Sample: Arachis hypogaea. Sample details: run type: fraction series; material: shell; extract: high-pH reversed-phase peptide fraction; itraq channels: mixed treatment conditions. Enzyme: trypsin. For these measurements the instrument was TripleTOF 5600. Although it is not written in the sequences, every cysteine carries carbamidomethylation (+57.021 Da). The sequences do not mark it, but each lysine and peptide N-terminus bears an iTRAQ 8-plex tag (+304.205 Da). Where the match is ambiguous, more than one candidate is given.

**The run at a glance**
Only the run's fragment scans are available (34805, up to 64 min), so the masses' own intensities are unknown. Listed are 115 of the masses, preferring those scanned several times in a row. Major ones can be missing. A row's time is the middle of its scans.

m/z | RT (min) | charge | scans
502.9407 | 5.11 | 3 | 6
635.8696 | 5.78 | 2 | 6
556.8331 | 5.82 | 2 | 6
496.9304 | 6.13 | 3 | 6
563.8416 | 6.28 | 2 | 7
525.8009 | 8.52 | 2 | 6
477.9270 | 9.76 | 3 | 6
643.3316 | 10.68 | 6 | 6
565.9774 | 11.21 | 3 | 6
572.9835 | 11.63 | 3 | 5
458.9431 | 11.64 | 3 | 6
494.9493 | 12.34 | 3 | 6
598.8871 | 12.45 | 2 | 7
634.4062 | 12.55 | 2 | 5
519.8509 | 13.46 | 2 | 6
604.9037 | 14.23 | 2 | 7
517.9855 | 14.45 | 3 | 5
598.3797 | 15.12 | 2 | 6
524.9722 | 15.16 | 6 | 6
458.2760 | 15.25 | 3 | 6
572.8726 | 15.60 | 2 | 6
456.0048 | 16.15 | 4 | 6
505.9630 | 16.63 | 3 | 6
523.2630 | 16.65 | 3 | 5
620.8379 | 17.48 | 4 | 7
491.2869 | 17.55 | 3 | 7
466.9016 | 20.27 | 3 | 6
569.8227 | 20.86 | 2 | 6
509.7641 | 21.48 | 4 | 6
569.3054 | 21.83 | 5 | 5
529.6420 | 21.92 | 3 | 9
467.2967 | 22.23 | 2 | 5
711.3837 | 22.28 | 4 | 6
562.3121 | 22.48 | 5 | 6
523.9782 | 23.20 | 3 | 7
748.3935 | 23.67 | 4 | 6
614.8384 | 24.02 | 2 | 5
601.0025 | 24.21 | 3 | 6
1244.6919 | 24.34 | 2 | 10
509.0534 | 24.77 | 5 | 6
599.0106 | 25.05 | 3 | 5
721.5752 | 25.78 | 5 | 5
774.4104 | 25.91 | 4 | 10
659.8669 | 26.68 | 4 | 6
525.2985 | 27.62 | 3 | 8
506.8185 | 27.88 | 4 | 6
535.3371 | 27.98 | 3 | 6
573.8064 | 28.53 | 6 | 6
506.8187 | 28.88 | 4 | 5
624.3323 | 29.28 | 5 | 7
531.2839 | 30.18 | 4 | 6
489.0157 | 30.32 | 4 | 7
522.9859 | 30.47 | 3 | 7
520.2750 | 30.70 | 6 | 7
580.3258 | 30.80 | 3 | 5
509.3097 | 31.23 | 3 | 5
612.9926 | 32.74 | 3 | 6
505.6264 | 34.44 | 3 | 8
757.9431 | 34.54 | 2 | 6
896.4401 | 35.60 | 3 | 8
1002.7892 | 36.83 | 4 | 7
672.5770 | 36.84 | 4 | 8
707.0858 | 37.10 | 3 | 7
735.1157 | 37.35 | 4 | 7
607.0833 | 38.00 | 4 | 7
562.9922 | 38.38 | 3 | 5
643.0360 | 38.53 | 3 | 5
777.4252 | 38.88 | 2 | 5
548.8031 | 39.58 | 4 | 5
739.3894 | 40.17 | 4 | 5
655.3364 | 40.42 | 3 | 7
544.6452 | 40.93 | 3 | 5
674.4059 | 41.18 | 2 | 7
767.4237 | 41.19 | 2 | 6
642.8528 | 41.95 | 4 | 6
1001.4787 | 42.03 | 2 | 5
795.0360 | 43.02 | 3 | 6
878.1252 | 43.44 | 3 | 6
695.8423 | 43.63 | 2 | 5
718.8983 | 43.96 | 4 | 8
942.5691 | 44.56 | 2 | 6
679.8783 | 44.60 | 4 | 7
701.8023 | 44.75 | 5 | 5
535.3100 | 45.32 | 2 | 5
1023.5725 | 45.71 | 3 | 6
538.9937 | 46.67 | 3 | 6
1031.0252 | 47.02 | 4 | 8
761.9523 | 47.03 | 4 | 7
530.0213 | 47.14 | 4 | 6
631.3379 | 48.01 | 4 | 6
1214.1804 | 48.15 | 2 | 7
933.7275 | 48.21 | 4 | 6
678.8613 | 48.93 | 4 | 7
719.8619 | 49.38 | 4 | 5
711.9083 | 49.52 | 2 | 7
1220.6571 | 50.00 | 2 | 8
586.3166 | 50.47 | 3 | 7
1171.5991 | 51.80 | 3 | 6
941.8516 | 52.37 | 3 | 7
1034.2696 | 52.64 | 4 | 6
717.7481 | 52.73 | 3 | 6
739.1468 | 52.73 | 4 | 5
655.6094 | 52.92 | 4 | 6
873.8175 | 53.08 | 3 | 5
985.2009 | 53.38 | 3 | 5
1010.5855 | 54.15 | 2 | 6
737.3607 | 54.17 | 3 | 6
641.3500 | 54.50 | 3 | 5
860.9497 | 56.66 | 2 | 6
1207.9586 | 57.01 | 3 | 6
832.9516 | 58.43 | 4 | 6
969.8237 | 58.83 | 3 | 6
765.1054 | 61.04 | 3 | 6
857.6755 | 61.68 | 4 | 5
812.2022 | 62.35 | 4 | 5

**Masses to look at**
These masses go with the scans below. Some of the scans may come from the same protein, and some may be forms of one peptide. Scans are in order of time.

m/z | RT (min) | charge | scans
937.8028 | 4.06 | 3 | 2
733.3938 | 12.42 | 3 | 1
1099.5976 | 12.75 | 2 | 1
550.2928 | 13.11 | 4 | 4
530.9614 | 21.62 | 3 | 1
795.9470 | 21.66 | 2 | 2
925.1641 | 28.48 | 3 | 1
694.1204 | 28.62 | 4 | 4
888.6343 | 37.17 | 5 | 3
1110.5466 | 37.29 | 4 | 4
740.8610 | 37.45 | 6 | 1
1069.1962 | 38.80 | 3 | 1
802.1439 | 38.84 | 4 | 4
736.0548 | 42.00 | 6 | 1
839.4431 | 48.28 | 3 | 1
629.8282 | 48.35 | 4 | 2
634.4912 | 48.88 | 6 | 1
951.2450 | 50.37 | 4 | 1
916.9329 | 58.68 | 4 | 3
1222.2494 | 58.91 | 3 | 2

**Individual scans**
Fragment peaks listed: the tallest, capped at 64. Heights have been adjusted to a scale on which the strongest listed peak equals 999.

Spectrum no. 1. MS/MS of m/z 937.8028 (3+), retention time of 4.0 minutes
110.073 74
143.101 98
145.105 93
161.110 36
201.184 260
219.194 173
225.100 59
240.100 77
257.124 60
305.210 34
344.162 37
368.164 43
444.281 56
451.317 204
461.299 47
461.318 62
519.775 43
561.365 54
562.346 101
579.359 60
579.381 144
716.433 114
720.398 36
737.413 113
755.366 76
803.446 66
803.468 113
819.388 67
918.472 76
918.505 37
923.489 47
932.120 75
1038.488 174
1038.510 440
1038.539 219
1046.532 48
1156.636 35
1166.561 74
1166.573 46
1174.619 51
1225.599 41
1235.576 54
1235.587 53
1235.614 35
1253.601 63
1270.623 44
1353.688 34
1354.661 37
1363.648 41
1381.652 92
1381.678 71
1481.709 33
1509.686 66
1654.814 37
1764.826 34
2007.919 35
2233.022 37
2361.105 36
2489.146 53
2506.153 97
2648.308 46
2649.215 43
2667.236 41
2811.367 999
Labelled peaks:
* 451.317 = y1 +K
* 579.381 = y2 +Q
* 716.433 = y3 +H
* 803.468 = y4 +S
* 918.505 = y5 +D
* 1046.532 = y6 +Q
* 1174.619 = y7 +Q
* 461.318 = b1 +R
* 737.413 = b3 +FE
* 923.489 = b5 +GE
* 1038.510 = b6 +D
* 1166.573 = b7 +Q
* 1253.601 = b8 +S
* 1381.652 = b9 +Q
* 755.366 = b10 2+ +Q
* 819.388 = b11 2+ +Q
* 2233.022 = b16
* 2361.105 = b17 +Q
* 561.365 = y2-H2O
* 562.346 = y2-NH3
* 720.398 = b3-NH3
* 1235.587 = b8-H2O
* 1363.648 = b9-H2O
* 932.120 = precursor-NH3 3+
* 2811.367 = precursor
* 110.073 = immonium H
* 305.210 = intact tag
Best candidate: RFEGEDQSQQQQQDSHQK [very high, 99%]

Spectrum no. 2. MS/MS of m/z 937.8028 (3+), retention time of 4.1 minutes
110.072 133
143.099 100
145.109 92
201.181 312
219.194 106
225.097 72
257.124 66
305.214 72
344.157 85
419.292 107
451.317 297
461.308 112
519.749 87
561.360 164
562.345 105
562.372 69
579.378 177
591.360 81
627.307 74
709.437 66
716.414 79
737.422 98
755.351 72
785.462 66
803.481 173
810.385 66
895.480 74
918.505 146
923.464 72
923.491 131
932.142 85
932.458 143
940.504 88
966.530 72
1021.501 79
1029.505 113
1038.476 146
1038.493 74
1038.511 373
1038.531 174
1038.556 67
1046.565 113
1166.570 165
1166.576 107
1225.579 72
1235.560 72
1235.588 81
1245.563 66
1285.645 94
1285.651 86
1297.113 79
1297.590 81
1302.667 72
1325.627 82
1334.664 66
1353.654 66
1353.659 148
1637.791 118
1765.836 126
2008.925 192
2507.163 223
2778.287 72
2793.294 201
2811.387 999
The same precursor as scan 1 and at about the same time. Recurring here: that scan's b5, b6, b7, b10 2+, y1, y2, y4 and y5.
Labelled peaks:
* 451.317 = y1 +K
* 579.378 = y2 +Q
* 803.481 = y4 +SH
* 918.505 = y5 +D
* 1046.565 = y6 +Q
* 1302.667 = y8 +QQ
* 461.308 = b1 +R
* 737.422 = b3 +FE
* 923.491 = b5 +GE
* 1038.511 = b6 +D
* 1166.576 = b7 +Q
* 627.307 = b8 2+ +S
* 755.351 = b10 2+ +QQ
* 1637.791 = b11 +Q
* 1765.836 = b12 +Q
* 2008.925 = b14 +QD
* 562.345 = y2-NH3
* 785.462 = y4-H2O
* 1285.645 = y8-NH3
* 591.360 = b2-NH3
* 1021.501 = b6-NH3
* 1235.588 = b8-H2O
* 810.385 = b11-H2O 2+
* 709.437 = a3
* 932.142 = precursor-NH3 3+
* 2811.387 = precursor
* 344.157 = QSQ internal
* 110.072 = immonium H
* 305.214 = intact tag
Best candidate: RFEGEDQSQQQQQDSHQK [very high, 99%]

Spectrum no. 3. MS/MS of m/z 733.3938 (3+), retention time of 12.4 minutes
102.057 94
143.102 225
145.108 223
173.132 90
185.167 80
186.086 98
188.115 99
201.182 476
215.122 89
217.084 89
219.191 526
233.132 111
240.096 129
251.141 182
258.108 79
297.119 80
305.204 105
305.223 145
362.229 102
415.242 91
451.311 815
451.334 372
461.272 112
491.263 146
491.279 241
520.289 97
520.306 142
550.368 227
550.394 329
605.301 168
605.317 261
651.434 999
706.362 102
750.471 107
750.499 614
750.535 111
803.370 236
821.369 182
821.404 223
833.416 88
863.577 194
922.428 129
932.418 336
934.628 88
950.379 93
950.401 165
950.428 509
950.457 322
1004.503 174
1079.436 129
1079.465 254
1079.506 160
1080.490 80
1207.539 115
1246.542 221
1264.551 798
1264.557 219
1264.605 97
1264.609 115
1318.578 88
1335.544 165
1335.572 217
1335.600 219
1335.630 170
Labelled peaks:
* 451.311 = y1 +K
* 550.394 = y2 +V
* 651.434 = y3 +T
* 750.499 = y4 +V
* 863.577 = y5 +I
* 934.628 = y6 +A
* 362.229 = b1 +G
* 491.279 = b2 +E
* 605.317 = b3 +N
* 821.404 = b5 +ES
* 950.428 = b6 +E
* 1079.465 = b7 +E
* 1207.539 = b8 +Q
* 1264.557 = b9 +G
* 1335.600 = b10 +A
* 803.370 = b5-H2O
* 932.418 = b6-H2O
* 1246.542 = b9-H2O
* 1318.578 = b10-NH3
* 186.086 = QG internal
* 240.096 = EQ-H2O internal
* 258.108 = EQ internal
Best candidate: GENESEEQGAIVTVK [very high, 99%]

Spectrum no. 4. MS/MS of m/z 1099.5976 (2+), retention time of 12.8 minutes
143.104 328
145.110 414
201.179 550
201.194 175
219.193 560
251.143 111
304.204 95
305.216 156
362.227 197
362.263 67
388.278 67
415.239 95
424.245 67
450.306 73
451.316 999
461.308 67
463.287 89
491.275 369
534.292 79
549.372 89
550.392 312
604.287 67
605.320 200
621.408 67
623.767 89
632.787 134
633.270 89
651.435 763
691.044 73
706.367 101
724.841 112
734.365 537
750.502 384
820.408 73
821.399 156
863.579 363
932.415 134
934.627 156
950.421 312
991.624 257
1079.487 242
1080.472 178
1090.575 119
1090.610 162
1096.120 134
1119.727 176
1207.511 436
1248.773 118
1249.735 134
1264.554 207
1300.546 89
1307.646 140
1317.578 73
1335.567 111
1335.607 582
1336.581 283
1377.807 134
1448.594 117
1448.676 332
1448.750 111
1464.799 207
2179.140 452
Same neutral mass as scan 3, in a different charge state and at about the same time. Shared peaks include scan 3's b9, b10, y1, y2, y3, y4, y5 and y6.
Labelled peaks:
* 451.316 = y1 +K
* 550.392 = y2 +V
* 651.435 = y3 +T
* 750.502 = y4 +V
* 863.579 = y5 +I
* 934.627 = y6 +A
* 1377.807 = y10
* 1464.799 = y11 +S
* 362.227 = b1 +G
* 491.275 = b2 +E
* 605.320 = b3 +N
* 734.365 = b4 +E
* 821.399 = b5 +S
* 950.421 = b6 +E
* 1079.487 = b7 +E
* 1264.554 = b9 +QG
* 1335.607 = b10 +A
* 1448.676 = b11 +I
* 932.415 = b6-H2O
* 1317.578 = b10-H2O
* 463.287 = a2
* 706.367 = a4
* 1090.575 = precursor-H2O 2+
Best candidate: GENESEEQGAIVTVK [very high, 99%]

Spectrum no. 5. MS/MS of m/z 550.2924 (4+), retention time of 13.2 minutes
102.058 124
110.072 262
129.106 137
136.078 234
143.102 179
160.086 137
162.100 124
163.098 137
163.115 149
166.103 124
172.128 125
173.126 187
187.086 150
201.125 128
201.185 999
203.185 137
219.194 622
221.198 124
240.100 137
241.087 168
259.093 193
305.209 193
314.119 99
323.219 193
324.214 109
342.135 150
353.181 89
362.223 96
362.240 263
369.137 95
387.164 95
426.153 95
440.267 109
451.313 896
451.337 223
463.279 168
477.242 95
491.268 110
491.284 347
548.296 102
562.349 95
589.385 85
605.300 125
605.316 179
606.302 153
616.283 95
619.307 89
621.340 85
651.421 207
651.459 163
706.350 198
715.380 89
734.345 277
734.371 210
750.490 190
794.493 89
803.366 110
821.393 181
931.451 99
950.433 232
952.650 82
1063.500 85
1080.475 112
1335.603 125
Same neutral mass as scan 3, in a different charge state. The peaks in common include scan 3's b2, b3, b5, b6, b10, y1 and y4.
Labelled peaks:
* 451.313 = y1 +K
* 750.490 = y4 +VTV
* 362.240 = b1 +G
* 491.284 = b2 +E
* 605.316 = b3 +N
* 734.371 = b4 +E
* 821.393 = b5 +S
* 950.433 = b6 +E
* 1335.603 = b10
* 463.279 = a2
Best candidate: GENESEEQGAIVTVK [very high, 99%]

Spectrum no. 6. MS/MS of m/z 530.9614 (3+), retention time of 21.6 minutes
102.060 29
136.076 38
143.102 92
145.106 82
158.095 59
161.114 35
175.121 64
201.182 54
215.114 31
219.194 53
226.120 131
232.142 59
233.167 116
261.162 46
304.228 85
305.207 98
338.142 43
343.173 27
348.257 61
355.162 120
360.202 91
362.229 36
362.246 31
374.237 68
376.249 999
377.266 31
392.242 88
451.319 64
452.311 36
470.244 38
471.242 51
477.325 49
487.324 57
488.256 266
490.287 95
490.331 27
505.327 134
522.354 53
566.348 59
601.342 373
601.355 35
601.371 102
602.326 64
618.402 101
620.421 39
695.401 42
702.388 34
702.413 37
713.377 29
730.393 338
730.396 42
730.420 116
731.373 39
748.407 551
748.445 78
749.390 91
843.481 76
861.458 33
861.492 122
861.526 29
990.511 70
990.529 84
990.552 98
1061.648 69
Labelled peaks:
* 175.121 = y1 +R
* 232.142 = y2 +G
* 360.202 = y3 +Q
* 488.256 = y4 +Q
* 601.342 = y5 +I
* 748.407 = y6 +F
* 861.492 = y7 +I
* 990.529 = y8 +E
* 376.249 = b1 +A
* 601.355 = b3 +PQ
* 730.396 = b4 +E
* 843.481 = b5 +I
* 990.552 = b6 +F
* 158.095 = y1-NH3
* 215.114 = y2-NH3
* 343.173 = y3-NH3
* 470.244 = y4-H2O
* 731.373 = y6-NH3
* 713.377 = b4-NH3
* 348.257 = a1
* 226.120 = PQ internal
* 355.162 = PQE internal
Best candidate: APQEIFIQQGR [very high, 99%]

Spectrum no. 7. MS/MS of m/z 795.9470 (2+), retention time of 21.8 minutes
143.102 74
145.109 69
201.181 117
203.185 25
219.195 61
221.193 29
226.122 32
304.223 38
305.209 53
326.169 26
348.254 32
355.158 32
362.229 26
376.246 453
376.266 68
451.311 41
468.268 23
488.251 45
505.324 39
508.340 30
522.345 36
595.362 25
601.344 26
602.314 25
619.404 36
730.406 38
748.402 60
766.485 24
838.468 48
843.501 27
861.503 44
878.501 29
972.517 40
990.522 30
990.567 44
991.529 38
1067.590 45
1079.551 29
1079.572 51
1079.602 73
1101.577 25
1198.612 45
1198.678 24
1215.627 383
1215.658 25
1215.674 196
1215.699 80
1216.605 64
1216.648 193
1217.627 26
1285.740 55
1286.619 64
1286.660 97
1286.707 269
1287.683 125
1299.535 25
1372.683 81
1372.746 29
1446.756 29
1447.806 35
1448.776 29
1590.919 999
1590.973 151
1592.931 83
Same neutral mass as scan 6, in a different charge state and at about the same time. The peaks in common include that scan's b1, b4, b6, y4, y5, y6, y7 and y8.
Labelled peaks:
* 488.251 = y4
* 601.344 = y5 +I
* 748.402 = y6 +F
* 861.503 = y7 +I
* 990.522 = y8 +E
* 1215.658 = y10 +PQ
* 376.246 = b1 +A
* 730.406 = b4 +PQE
* 843.501 = b5 +I
* 990.567 = b6 +F
* 972.517 = y8-H2O
* 1101.577 = y9-NH3
* 1198.612 = y10-NH3
* 348.254 = a1
Best candidate: APQEIFIQQGR [very high, 99%]

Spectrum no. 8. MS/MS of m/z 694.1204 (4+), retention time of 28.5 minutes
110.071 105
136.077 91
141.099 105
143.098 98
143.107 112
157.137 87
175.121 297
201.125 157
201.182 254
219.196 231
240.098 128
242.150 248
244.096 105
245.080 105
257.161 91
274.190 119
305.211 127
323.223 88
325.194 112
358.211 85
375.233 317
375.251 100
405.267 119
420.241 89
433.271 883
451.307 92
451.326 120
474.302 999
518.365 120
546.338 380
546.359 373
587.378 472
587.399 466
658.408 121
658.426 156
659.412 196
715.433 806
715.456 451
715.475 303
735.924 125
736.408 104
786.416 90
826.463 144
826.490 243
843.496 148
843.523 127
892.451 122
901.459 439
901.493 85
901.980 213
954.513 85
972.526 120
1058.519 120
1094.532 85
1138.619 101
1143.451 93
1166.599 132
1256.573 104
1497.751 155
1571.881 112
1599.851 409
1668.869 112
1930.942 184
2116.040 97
Labelled peaks:
* 175.121 = y1 +R
* 274.190 = y2 +V
* 375.233 = y3 +T
* 474.302 = y4 +V
* 587.378 = y5 +I
* 658.426 = y6 +A
* 715.456 = y7 +G
* 843.496 = y8 +Q
* 433.271 = b1 +Q
* 546.359 = b2 +I
* 735.924 = b10 2+
* 1599.851 = b11 +E
* 901.459 = b13 2+ +SD
* 1930.942 = b14 +E
* 2116.040 = b16 +QG
* 1058.519 = b16 2+
* 257.161 = y2-NH3
* 358.211 = y3-NH3
* 826.490 = y8-NH3
* 1668.869 = b12-H2O
* 892.451 = b13-H2O 2+
* 518.365 = a2
* 1571.881 = a11
* 242.150 = LQ internal
* 305.211 = intact tag
Best candidate: QILQNLRGENESDEQGAIVTVR [high, 90%]; QIVQNLRGENESEEQGAIVTVR [very low, 10%]
The fragments do not clearly separate these candidates.

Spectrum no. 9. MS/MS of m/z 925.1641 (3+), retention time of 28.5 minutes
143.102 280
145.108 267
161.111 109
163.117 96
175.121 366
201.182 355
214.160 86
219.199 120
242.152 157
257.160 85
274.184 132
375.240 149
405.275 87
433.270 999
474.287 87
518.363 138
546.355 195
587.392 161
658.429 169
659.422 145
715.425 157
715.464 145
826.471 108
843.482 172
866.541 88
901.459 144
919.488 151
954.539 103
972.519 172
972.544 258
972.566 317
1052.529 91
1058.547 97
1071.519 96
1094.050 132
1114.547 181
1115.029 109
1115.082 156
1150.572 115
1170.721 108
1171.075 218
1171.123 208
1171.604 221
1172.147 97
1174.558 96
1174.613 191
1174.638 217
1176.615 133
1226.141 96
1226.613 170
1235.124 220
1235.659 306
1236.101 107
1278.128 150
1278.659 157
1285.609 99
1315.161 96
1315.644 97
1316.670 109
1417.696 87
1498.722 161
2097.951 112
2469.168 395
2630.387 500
The same neutral mass as scan 8, in a different charge state and at about the same time. Shared peaks include scan 8's b1, b2, b13 2+, y1, y2, y3, y5 and y6.
Labelled peaks:
* 175.121 = y1 +R
* 274.184 = y2 +V
* 375.240 = y3 +T
* 587.392 = y5 +IV
* 658.429 = y6 +A
* 972.544 = y9 +EQG
* 1174.613 = y11 +SD
* 1417.696 = y13 +NE
* 1114.547 = y20 2+
* 1171.123 = y21 2+ +I
* 433.270 = b1 +Q
* 546.355 = b2 +I
* 1170.721 = b7
* 901.459 = b13 2+
* 1058.547 = b16 2+ +EQG
* 1094.050 = b17 2+ +A
* 1150.572 = b18 2+ +I
* 257.160 = y2-NH3
* 826.471 = y8-NH3
* 954.539 = y9-H2O
* 405.275 = a1
* 518.363 = a2
* 919.488 = precursor-NH3 3+
* 242.152 = GAI internal
Best candidate: QILQNLRGENESDEQGAIVTVR [very high, 99%]

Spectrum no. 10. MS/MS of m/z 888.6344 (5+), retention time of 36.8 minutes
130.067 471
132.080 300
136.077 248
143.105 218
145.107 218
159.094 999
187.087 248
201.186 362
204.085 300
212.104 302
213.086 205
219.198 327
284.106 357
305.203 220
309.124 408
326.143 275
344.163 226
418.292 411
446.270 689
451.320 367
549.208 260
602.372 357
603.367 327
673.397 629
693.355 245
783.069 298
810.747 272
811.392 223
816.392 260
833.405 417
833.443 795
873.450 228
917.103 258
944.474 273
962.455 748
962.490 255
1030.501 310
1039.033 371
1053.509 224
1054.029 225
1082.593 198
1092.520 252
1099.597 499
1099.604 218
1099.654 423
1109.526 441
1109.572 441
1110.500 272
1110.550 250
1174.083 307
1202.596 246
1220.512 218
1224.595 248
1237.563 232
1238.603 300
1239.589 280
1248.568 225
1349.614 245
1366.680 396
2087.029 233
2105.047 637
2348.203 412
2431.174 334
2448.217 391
Labelled peaks:
* 446.270 = y4
* 602.372 = y6 +GV
* 673.397 = y7 +A
* 833.443 = y8 +C
* 962.455 = y9 +E
* 1109.526 = y10 +F
* 1238.603 = y11 +E
* 418.292 = b1 +L
* 603.367 = b3 +NA
* 1099.604 = b7
* 2105.047 = b16
* 1109.572 = b17 2+ +I
* 1174.083 = b18 2+ +E
* 783.069 = b18 3+
* 2448.217 = b19 +T
* 1224.595 = b19 2+
* 816.392 = y8-NH3
* 944.474 = y9-H2O
* 1092.520 = y10-NH3
* 1349.614 = y12-NH3
* 1082.593 = b7-NH3
* 962.490 = b15-H2O 2+
* 2087.029 = b16-H2O
* 2431.174 = b19-NH3
* 213.086 = PD internal
* 326.143 = NPN internal
* 136.077 = immonium Y
* 159.094 = immonium W
Best candidate: LNAQRPDNRIESEGGYIETWNPNNQEFECAGVALSR [low, 45%]; LNAQRPDNRLESEGGYIETWNPNNQEFECAGVALSR [low, 45%]
I/L variants: identical fragment masses.

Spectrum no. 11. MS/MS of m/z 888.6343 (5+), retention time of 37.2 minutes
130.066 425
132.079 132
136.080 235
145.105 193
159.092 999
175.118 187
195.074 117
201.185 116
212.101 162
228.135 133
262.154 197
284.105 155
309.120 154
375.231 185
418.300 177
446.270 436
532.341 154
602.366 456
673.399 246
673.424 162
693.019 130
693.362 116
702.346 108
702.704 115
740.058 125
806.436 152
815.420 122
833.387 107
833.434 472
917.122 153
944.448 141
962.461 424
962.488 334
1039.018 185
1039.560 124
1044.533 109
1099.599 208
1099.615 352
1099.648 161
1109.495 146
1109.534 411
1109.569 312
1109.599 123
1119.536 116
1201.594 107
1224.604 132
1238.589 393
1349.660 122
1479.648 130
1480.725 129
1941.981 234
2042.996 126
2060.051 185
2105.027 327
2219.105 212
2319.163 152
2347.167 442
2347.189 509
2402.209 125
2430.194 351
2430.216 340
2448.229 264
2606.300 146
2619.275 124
Labelled peaks:
* 175.118 = y1 +R
* 262.154 = y2 +S
* 375.231 = y3 +L
* 446.270 = y4 +A
* 602.366 = y6 +GV
* 673.399 = y7 +A
* 833.434 = y8 +C
* 962.461 = y9 +E
* 1109.534 = y10 +F
* 1238.589 = y11 +E
* 418.300 = b1 +L
* 532.341 = b2 +N
* 1099.615 = b7
* 806.436 = b11 2+
* 1941.981 = b15
* 2105.027 = b16 +Y
* 1109.569 = b17 2+ +I
* 740.058 = b17 3+
* 2347.189 = b18 +E
* 2448.229 = b19 +T
* 1224.604 = b19 2+
* 815.420 = y8-H2O
* 944.448 = y9-H2O
* 962.488 = b15-H2O 2+
* 1044.533 = b16-NH3 2+
* 2430.216 = b19-H2O
* 212.101 = NP internal
* 228.135 = AGV internal
* 159.092 = immonium W
Best candidate: LNAQRPDNRIESEGGYIETWNPNNQEFECAGVALSR [low, 50%]; LNAQRPDNRLESEGGYIETWNPNNQEFECAGVALSR [low, 50%]
I/L variants: identical fragment masses.

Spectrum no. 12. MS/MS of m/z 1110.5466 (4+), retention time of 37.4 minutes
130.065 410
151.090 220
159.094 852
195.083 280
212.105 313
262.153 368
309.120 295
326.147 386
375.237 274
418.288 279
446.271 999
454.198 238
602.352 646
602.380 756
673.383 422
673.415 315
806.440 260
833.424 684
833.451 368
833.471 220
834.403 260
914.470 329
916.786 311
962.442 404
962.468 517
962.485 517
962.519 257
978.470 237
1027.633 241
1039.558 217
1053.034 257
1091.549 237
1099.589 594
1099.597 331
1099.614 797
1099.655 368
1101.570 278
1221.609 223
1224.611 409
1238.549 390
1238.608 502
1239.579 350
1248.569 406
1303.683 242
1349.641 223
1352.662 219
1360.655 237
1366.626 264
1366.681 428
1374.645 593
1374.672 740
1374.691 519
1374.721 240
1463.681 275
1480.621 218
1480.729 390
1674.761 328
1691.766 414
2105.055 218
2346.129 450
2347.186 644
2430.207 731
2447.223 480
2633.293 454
Labelled peaks:
* 262.153 = y2 +SR
* 375.237 = y3 +L
* 446.271 = y4 +A
* 602.352 = y6 +GV
* 673.383 = y7 +A
* 833.424 = y8 +C
* 962.468 = y9 +E
* 1366.626 = y12 +QEF
* 1691.766 = y15 +PNN
* 418.288 = b1 +L
* 1099.614 = b7
* 806.440 = b11 2+
* 914.470 = b13 2+ +SE
* 2105.055 = b16 +GGY
* 1053.034 = b16 2+
* 2347.186 = b18 +IE
* 1224.611 = b19 2+ +T
* 1374.691 = b21 2+ +WN
* 916.786 = b21 3+
* 1463.681 = y13-NH3
* 1674.761 = y15-NH3
* 962.485 = b15-H2O 2+
* 2430.207 = b19-H2O
* 326.147 = NPN internal
* 159.094 = immonium W
Best candidate: LNAQRPDNRIESEGGYIETWNPNNQEFECAGVALSR [low, 45%]; LNAQRPDNRLESEGGYIETWNPNNQEFECAGVALSR [low, 45%]
I/L variants: identical fragment masses.

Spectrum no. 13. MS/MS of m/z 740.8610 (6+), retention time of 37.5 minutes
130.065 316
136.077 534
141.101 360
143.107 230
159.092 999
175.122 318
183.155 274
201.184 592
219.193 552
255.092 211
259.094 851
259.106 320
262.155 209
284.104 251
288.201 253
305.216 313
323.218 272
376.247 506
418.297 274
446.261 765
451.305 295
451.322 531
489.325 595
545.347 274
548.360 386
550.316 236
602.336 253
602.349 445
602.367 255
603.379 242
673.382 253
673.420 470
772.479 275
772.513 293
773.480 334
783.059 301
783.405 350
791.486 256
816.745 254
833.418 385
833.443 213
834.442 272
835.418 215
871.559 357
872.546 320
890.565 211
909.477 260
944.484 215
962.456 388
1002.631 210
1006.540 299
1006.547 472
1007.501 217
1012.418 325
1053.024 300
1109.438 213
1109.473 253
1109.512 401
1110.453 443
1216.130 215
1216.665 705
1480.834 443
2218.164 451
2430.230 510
Labelled peaks:
* 175.122 = y1 +R
* 262.155 = y2 +S
* 545.347 = y5 +VAL
* 602.367 = y6 +G
* 833.418 = y8 +CA
* 962.456 = y9 +E
* 418.297 = b1 +L
* 603.379 = b3 +NA
* 550.316 = b7 2+
* 1053.024 = b16 2+
* 2218.164 = b17 +I
* 783.059 = b18 3+ +E
* 816.745 = b19 3+ +T
* 2430.230 = b19-H2O
* 1216.130 = b19-NH3 2+
* 136.077 = immonium Y
* 159.092 = immonium W
* 305.216 = intact tag
Best candidate: LNAQRPDNRIESEGGYIETWNPNNQEFECAGVALSR isolated at M+1 [very low, 35%]; LNAQRPDNRLESEGGYIETWNPNNQEFECAGVALSR isolated at M+1 [very low, 35%]; LNAQRPDNRIESEGGYIETWNPN[Deamidated]NQEFECAGVALSR [very low, 5%]; LNAQRPDNRIESEGGYIETWN[Deamidated]PNNQEFECAGVALSR [very low, 5%]

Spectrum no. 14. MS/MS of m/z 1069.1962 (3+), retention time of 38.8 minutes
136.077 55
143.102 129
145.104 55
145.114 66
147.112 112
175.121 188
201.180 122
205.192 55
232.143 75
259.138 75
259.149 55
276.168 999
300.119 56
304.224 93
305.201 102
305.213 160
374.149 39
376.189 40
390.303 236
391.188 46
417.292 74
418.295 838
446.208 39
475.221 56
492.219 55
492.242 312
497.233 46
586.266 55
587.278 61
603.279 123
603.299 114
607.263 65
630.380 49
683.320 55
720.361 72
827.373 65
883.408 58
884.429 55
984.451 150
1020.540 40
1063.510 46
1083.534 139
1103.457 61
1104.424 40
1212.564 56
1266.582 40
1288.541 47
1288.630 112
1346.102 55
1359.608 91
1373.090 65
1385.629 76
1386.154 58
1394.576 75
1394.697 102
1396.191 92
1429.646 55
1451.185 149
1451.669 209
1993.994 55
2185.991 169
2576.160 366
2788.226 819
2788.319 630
Labelled peaks:
* 175.121 = y1 +R
* 276.168 = y2 +T
* 391.188 = y3 +D
* 492.242 = y4 +T
* 607.263 = y5 +D
* 720.361 = y6 +L
* 883.408 = y7 +Y
* 984.451 = y8 +T
* 1083.534 = y9 +V
* 1212.564 = y10 +E
* 2185.991 = y20
* 2576.160 = y23 +SFR
* 1346.102 = y24 2+ +D
* 2788.226 = y25 +P
* 418.295 = b1 +I
* 630.380 = b3 +PD
* 1993.994 = b16
* 259.138 = y2-NH3
* 475.221 = y4-NH3
* 1385.629 = y25-H2O 2+
* 390.303 = a1
* 1063.510 = precursor-NH3 3+
* 300.119 = PDS internal
* 497.233 = PPSNT internal
* 136.077 = immonium Y
* 305.213 = intact tag
Best candidate: IPDSFRPPSNTGSGEFEVTYLDTDTR [very high, 99%]

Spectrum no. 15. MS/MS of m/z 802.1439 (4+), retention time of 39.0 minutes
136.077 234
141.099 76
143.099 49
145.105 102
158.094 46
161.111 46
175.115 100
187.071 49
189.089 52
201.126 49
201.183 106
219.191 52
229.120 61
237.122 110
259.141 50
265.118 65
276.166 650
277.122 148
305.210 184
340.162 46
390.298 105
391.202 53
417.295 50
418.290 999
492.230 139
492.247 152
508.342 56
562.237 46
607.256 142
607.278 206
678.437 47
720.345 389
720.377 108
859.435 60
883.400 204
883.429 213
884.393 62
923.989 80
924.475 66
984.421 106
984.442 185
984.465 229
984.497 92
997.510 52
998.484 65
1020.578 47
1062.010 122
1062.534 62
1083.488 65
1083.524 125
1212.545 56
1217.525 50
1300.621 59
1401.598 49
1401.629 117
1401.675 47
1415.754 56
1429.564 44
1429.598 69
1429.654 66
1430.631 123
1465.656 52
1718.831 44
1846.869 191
Same neutral mass as scan 14, at another charge and at about the same time. Recurring here: that scan's b1, y2, y4, y5, y6, y7, y8 and y9.
Labelled peaks:
* 276.166 = y2 +TR
* 492.247 = y4 +TD
* 607.278 = y5 +D
* 720.345 = y6 +L
* 883.429 = y7 +Y
* 984.465 = y8 +T
* 1083.524 = y9 +V
* 418.290 = b1 +I
* 1020.578 = b6
* 1415.754 = b10
* 859.435 = b14 2+
* 997.510 = b16 2+ +EF
* 1062.010 = b17 2+ +E
* 158.094 = y1-NH3
* 259.141 = y2-NH3
* 390.298 = a1
* 187.071 = GE internal
* 229.120 = EV internal
* 237.122 = TY-CO internal
* 265.118 = TY internal
* 136.077 = immonium Y
* 305.210 = intact tag
Best candidate: IPDSFRPPSNTGSGEFEVTYLDTDTR [high, 90%]

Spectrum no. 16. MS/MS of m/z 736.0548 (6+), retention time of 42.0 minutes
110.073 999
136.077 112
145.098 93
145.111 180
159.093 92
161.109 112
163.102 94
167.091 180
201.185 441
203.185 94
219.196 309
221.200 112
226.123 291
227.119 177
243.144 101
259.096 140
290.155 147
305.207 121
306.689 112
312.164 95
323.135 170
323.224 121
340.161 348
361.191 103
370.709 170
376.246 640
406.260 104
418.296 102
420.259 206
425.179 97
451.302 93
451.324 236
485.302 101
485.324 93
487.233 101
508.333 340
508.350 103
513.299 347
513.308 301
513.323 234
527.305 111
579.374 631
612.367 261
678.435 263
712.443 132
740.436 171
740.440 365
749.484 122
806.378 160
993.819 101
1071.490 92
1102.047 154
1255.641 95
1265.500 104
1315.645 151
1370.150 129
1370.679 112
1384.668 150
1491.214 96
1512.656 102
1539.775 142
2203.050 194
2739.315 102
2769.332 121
Labelled peaks:
* 451.324 = y1 +K
* 508.333 = y2 +G
* 579.374 = y3 +A
* 678.435 = y4 +V
* 749.484 = y5 +A
* 376.246 = b1 +A
* 513.308 = b2 +H
* 612.367 = b3 +V
* 306.689 = b3 2+
* 740.436 = b4 +Q
* 420.259 = b5 2+ +V
* 527.305 = b7 2+ +VD
* 712.443 = a4
* 340.161 = PQN internal
* 110.073 = immonium H
Best candidate: AHVQVVDSNGDRVFDEELQEGHVLVVPQNFAVAGK [high, 90%]

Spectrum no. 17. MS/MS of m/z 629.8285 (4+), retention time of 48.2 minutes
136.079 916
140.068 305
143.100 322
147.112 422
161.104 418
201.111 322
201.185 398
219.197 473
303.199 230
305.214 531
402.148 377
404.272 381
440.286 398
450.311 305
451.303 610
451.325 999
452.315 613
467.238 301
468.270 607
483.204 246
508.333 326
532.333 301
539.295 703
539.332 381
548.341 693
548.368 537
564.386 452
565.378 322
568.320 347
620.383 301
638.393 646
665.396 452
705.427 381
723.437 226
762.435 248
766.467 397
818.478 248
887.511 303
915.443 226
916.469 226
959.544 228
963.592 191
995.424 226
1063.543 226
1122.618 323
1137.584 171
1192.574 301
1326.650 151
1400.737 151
Labelled peaks:
* 451.325 = y1 +K
* 548.368 = y2 +P
* 468.270 = b1 +Y
* 638.393 = b3 +AV
* 916.469 = b5 +YD
* 1063.543 = b6 +F
* 1192.574 = b7 +E
* 620.383 = b3-H2O
* 440.286 = a1
* 305.214 = intact tag
Best candidate: YAVYDFEYLTEGNVPK [high, 90%]

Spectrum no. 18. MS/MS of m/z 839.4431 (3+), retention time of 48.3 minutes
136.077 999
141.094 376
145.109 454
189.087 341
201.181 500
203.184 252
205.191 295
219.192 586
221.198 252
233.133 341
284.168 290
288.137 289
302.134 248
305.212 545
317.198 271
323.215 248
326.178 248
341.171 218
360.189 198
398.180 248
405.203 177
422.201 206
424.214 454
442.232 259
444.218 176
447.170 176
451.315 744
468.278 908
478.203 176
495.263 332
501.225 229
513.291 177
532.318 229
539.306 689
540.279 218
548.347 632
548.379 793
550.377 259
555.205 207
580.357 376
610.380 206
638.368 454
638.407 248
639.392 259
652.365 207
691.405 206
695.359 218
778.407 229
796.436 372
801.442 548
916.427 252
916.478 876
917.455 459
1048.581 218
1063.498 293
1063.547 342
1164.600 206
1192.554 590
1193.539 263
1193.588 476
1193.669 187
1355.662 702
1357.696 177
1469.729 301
Same neutral mass as scan 17, in a different charge state and at about the same time. Recurring here: scan 17's b1, b5, b6, y1 and y2.
Labelled peaks:
* 451.315 = y1 +K
* 548.379 = y2 +P
* 1048.581 = y7
* 468.278 = b1 +Y
* 539.306 = b2 +A
* 801.442 = b4 +VY
* 916.478 = b5 +D
* 1063.547 = b6 +F
* 1355.662 = b8 +EY
* 610.380 = a3
* 136.077 = immonium Y
* 305.212 = intact tag
Best candidate: YAVYDFEYLTEGNVPK [very high, 99%]

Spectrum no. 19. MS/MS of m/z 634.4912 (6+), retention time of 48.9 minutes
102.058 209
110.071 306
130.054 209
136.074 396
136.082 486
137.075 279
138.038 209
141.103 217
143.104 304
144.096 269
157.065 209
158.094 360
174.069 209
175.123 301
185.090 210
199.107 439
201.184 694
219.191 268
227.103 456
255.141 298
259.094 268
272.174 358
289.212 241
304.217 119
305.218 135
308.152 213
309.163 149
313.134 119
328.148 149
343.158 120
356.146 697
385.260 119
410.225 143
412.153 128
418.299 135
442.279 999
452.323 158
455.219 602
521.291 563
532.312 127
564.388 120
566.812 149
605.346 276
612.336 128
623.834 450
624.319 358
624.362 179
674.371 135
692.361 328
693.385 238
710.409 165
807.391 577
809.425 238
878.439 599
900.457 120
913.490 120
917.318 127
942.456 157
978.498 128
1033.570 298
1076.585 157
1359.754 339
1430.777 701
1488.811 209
Labelled peaks:
* 272.174 = y2 +PR
* 385.260 = y3 +L
* 442.279 = y4 +G
* 605.346 = y5 +Y
* 692.361 = y6 +S
* 521.291 = b2 +TD
* 566.812 = b8 2+
* 623.834 = b9 2+ +N
* 1359.754 = b10 +L
* 1430.777 = b11 +A
* 158.094 = y1-NH3
* 255.141 = y2-NH3
* 674.371 = y6-H2O
* 878.439 = y16-NH3 2+
* 900.457 = b15-H2O 2+
* 356.146 = PEE internal
* 136.074 = immonium Y
Best candidate: TDSRPSIANLAGENSVIDNLPEEVVANSYGLPR [high, 90%]

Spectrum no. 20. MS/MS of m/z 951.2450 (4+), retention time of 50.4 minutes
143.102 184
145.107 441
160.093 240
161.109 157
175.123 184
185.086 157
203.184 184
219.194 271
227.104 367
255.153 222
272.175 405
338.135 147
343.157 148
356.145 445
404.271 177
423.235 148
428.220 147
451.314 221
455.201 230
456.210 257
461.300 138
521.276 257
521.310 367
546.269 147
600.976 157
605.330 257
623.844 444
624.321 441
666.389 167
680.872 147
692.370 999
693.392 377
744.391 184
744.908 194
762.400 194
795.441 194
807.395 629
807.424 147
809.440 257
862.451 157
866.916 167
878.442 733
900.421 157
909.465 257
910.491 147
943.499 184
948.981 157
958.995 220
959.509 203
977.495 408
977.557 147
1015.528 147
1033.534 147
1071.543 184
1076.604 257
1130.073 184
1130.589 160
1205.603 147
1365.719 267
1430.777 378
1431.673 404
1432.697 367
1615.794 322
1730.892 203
Same neutral mass as scan 19, at another charge. The peaks in common include that scan's b9 2+, b11, y2 and y6.
Labelled peaks:
* 272.175 = y2 +PR
* 605.330 = y5 +YGL
* 692.370 = y6 +S
* 943.499 = y17 2+
* 623.844 = b9 2+
* 1430.777 = b11 +LA
* 1730.892 = b14 +GEN
* 909.465 = b15 2+ +S
* 958.995 = b16 2+ +V
* 1015.528 = b17 2+ +I
* 1130.073 = b19 2+ +DN
* 959.509 = y9-NH3
* 878.442 = y16-NH3 2+
* 338.135 = PEE-H2O internal
* 343.157 = IDN internal
* 356.145 = PEE internal
Best candidate: TDSRPSIANLAGENSVIDNLPEEVVANSYGLPR [high, 90%]

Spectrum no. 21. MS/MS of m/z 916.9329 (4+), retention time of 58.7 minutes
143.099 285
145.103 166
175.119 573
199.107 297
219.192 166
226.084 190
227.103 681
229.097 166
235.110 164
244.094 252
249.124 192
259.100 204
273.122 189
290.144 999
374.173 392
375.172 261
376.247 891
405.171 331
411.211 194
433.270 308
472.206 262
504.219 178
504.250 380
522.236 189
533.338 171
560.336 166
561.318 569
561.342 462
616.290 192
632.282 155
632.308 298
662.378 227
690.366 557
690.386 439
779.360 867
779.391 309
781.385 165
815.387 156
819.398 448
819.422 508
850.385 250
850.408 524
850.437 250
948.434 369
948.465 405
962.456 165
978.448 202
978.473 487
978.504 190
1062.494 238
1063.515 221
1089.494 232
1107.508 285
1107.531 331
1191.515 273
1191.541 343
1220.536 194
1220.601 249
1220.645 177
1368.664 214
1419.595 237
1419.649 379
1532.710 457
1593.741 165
Labelled peaks:
* 175.119 = y1 +R
* 290.144 = y2 +D
* 405.171 = y3 +D
* 504.250 = y4 +V
* 632.308 = y5 +Q
* 779.360 = y6 +F
* 850.408 = y7 +A
* 978.473 = y8 +Q
* 1107.508 = y9 +E
* 1220.601 = y10 +L
* 1593.741 = y13 +PEF
* 376.247 = b1 +A
* 433.270 = b2 +G
* 690.366 = b4 +QE
* 819.422 = b5 +E
* 948.465 = b6 +E
* 1062.494 = b7 +N
* 1191.541 = b8 +E
* 1419.649 = b11 +GGN
* 1532.710 = b12 +I
* 273.122 = y2-NH3
* 1089.494 = y9-H2O
* 533.338 = a3
* 662.378 = a4
* 199.107 = TP internal
* 226.084 = EN-H2O internal
* 227.103 = PE internal
* 235.110 = FS internal
* 244.094 = EN internal
* 249.124 = FT internal
* 374.173 = PEF internal
Best candidate: AGQEEENEGGNIFSGFTPEFLEQAFQVDDR [very high, 99%]

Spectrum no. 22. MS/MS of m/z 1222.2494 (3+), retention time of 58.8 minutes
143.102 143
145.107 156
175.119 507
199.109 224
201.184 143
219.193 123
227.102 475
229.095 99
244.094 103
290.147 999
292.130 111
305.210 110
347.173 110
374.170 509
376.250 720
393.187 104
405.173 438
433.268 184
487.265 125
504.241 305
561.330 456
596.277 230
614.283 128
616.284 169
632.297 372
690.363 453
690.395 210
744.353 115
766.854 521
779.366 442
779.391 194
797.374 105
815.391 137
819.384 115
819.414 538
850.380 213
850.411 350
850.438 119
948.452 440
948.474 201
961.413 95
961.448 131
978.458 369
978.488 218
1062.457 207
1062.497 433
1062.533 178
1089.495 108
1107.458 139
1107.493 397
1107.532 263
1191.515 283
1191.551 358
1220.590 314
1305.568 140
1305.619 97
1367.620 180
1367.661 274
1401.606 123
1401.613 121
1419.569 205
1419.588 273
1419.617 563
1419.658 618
The same neutral mass as scan 21, at another charge and at about the same time. Shared peaks include that scan's y3, y4, y5, y6, y7, y8, y9 and y10.
Labelled peaks:
* 175.119 = y1 +R
* 290.147 = y2 +D
* 405.173 = y3 +D
* 504.241 = y4 +V
* 632.297 = y5 +Q
* 779.366 = y6 +F
* 850.411 = y7 +A
* 978.458 = y8 +Q
* 1107.493 = y9 +E
* 1220.590 = y10 +L
* 1367.661 = y11 +F
* 797.374 = y13 2+ +PE
* 376.250 = b1 +A
* 433.268 = b2 +G
* 561.330 = b3 +Q
* 690.363 = b4 +E
* 819.414 = b5 +E
* 948.452 = b6 +E
* 1062.497 = b7 +N
* 1191.551 = b8 +E
* 1305.568 = b10 +GG
* 1419.617 = b11 +N
* 614.283 = y5-H2O
* 961.448 = y8-NH3
* 1089.495 = y9-H2O
* 1401.613 = b11-H2O
* 199.109 = TP internal
* 227.102 = PE internal
* 229.095 = GGN internal
* 244.094 = EN internal
* 292.130 = FSG internal
* 347.173 = QAF internal
* 374.170 = PEF internal
* 744.353 = PEFLEQ internal
* 305.210 = intact tag
Best candidate: AGQEEENEGGNIFSGFTPEFLEQAFQVDDR [very high, 99%]

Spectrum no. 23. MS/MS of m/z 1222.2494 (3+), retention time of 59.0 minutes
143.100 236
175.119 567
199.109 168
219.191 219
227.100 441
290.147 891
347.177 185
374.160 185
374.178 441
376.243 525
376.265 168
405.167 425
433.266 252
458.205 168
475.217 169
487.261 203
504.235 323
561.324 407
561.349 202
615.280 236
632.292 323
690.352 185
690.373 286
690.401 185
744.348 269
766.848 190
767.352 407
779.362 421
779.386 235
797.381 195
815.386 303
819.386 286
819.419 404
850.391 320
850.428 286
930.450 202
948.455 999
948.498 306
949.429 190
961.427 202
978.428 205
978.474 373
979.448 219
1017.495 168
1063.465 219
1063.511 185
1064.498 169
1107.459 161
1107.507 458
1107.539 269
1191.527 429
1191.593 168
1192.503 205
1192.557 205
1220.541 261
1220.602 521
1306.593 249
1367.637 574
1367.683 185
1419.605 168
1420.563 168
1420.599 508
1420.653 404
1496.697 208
Same precursor as scan 22 and at about the same time. Recurring here: scan 22's y4, y5, y6, y8, y9, y10, y11 and y13 2+.
Labelled peaks:
* 175.119 = y1 +R
* 290.147 = y2 +D
* 405.167 = y3 +D
* 504.235 = y4 +V
* 632.292 = y5 +Q
* 779.362 = y6 +F
* 850.391 = y7 +A
* 978.474 = y8 +Q
* 1107.507 = y9 +E
* 1220.602 = y10 +L
* 1367.637 = y11 +F
* 1496.697 = y12 +E
* 797.381 = y13 2+ +P
* 376.243 = b1 +A
* 433.266 = b2 +G
* 561.324 = b3 +Q
* 690.373 = b4 +E
* 819.419 = b5 +E
* 948.455 = b6 +E
* 1191.527 = b8 +NE
* 1419.605 = b11 +GGN
* 615.280 = y5-NH3
* 961.427 = y8-NH3
* 930.450 = b6-H2O
* 227.100 = PE internal
* 475.217 = FTPE internal
* 744.348 = PEFLEQ internal
Best candidate: AGQEEENEGGNIFSGFTPEFLEQAFQVDDR [very high, 99%]

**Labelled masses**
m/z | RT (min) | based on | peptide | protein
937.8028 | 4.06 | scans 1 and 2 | RFEGEDQSQQQQQDSHQK | Cupin type-1 domain-containing protein (A0A445CPR7)
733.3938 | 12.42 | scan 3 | GENESEEQGAIVTVK | a variant or close relative of Cupin type-1 domain-containing protein (A0A445CPR7)
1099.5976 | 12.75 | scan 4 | GENESEEQGAIVTVK | a variant or close relative of Cupin type-1 domain-containing protein (A0A445CPR7)
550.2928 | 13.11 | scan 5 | GENESEEQGAIVTVK | a variant or close relative of Cupin type-1 domain-containing protein (A0A445CPR7)
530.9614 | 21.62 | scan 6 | APQEIFIQQGR | Cupin type-1 domain-containing protein (A0A445CPR7)
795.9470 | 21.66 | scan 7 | APQEIFIQQGR | Cupin type-1 domain-containing protein (A0A445CPR7)
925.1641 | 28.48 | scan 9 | QILQNLRGENESDEQGAIVTVR | a variant or close relative of Cupin type-1 domain-containing protein (A0A445CPR7)
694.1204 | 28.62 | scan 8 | QILQNLRGENESDEQGAIVTVR | a variant or close relative of Cupin type-1 domain-containing protein (A0A445CPR7)
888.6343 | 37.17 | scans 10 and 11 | LNAQRPDNRIESEGGYIETWNPNNQEFECAGVALSR (I or L uncertain) | Cupin type-1 domain-containing protein (A0A445CPR7)
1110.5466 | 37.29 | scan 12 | LNAQRPDNRIESEGGYIETWNPNNQEFECAGVALSR (I or L uncertain) | Cupin type-1 domain-containing protein (A0A445CPR7)
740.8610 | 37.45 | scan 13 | LNAQRPDNRIESEGGYIETWNPNNQEFECAGVALSR isolated at M+1 (only a guess) | Cupin type-1 domain-containing protein (A0A445CPR7), if the peptide is right
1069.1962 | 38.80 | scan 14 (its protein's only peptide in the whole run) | IPDSFRPPSNTGSGEFEVTYLDTDTR | Plastid lipid-associated protein/fibrillin conserved domain-containing protein (A0A445BI89) (rests on one peptide)
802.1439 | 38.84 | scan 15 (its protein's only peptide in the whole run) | IPDSFRPPSNTGSGEFEVTYLDTDTR | Plastid lipid-associated protein/fibrillin conserved domain-containing protein (A0A445BI89) (rests on one peptide)
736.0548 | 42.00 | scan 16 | AHVQVVDSNGDRVFDEELQEGHVLVVPQNFAVAGK | a variant or close relative of Cupin type-1 domain-containing protein (A0A445CPR7)
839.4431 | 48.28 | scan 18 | YAVYDFEYLTEGNVPK | ADF-H domain-containing protein (A0A444ZRA0)
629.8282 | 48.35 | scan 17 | YAVYDFEYLTEGNVPK | ADF-H domain-containing protein (A0A444ZRA0)
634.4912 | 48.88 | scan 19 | TDSRPSIANLAGENSVIDNLPEEVVANSYGLPR | a variant or close relative of Cupin type-1 domain-containing protein (A0A445CPR7)
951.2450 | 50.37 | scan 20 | TDSRPSIANLAGENSVIDNLPEEVVANSYGLPR | a variant or close relative of Cupin type-1 domain-containing protein (A0A445CPR7)
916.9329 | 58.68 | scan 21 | AGQEEENEGGNIFSGFTPEFLEQAFQVDDR | a variant or close relative of Cupin type-1 domain-containing protein (A0A445CPR7)
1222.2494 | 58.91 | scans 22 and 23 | AGQEEENEGGNIFSGFTPEFLEQAFQVDDR | a variant or close relative of Cupin type-1 domain-containing protein (A0A445CPR7)

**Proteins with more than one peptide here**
- Scans 1, 2, 3, 4, 5, 6, 7, 8, 9, 10, 11, 12, 16, 19, 20, 21, 22 and 23: 8 peptides of Cupin type-1 domain-containing protein (Ahy_A06g027766, A0A445CPR7) or of its close relatives. Scan 13 may belong here too.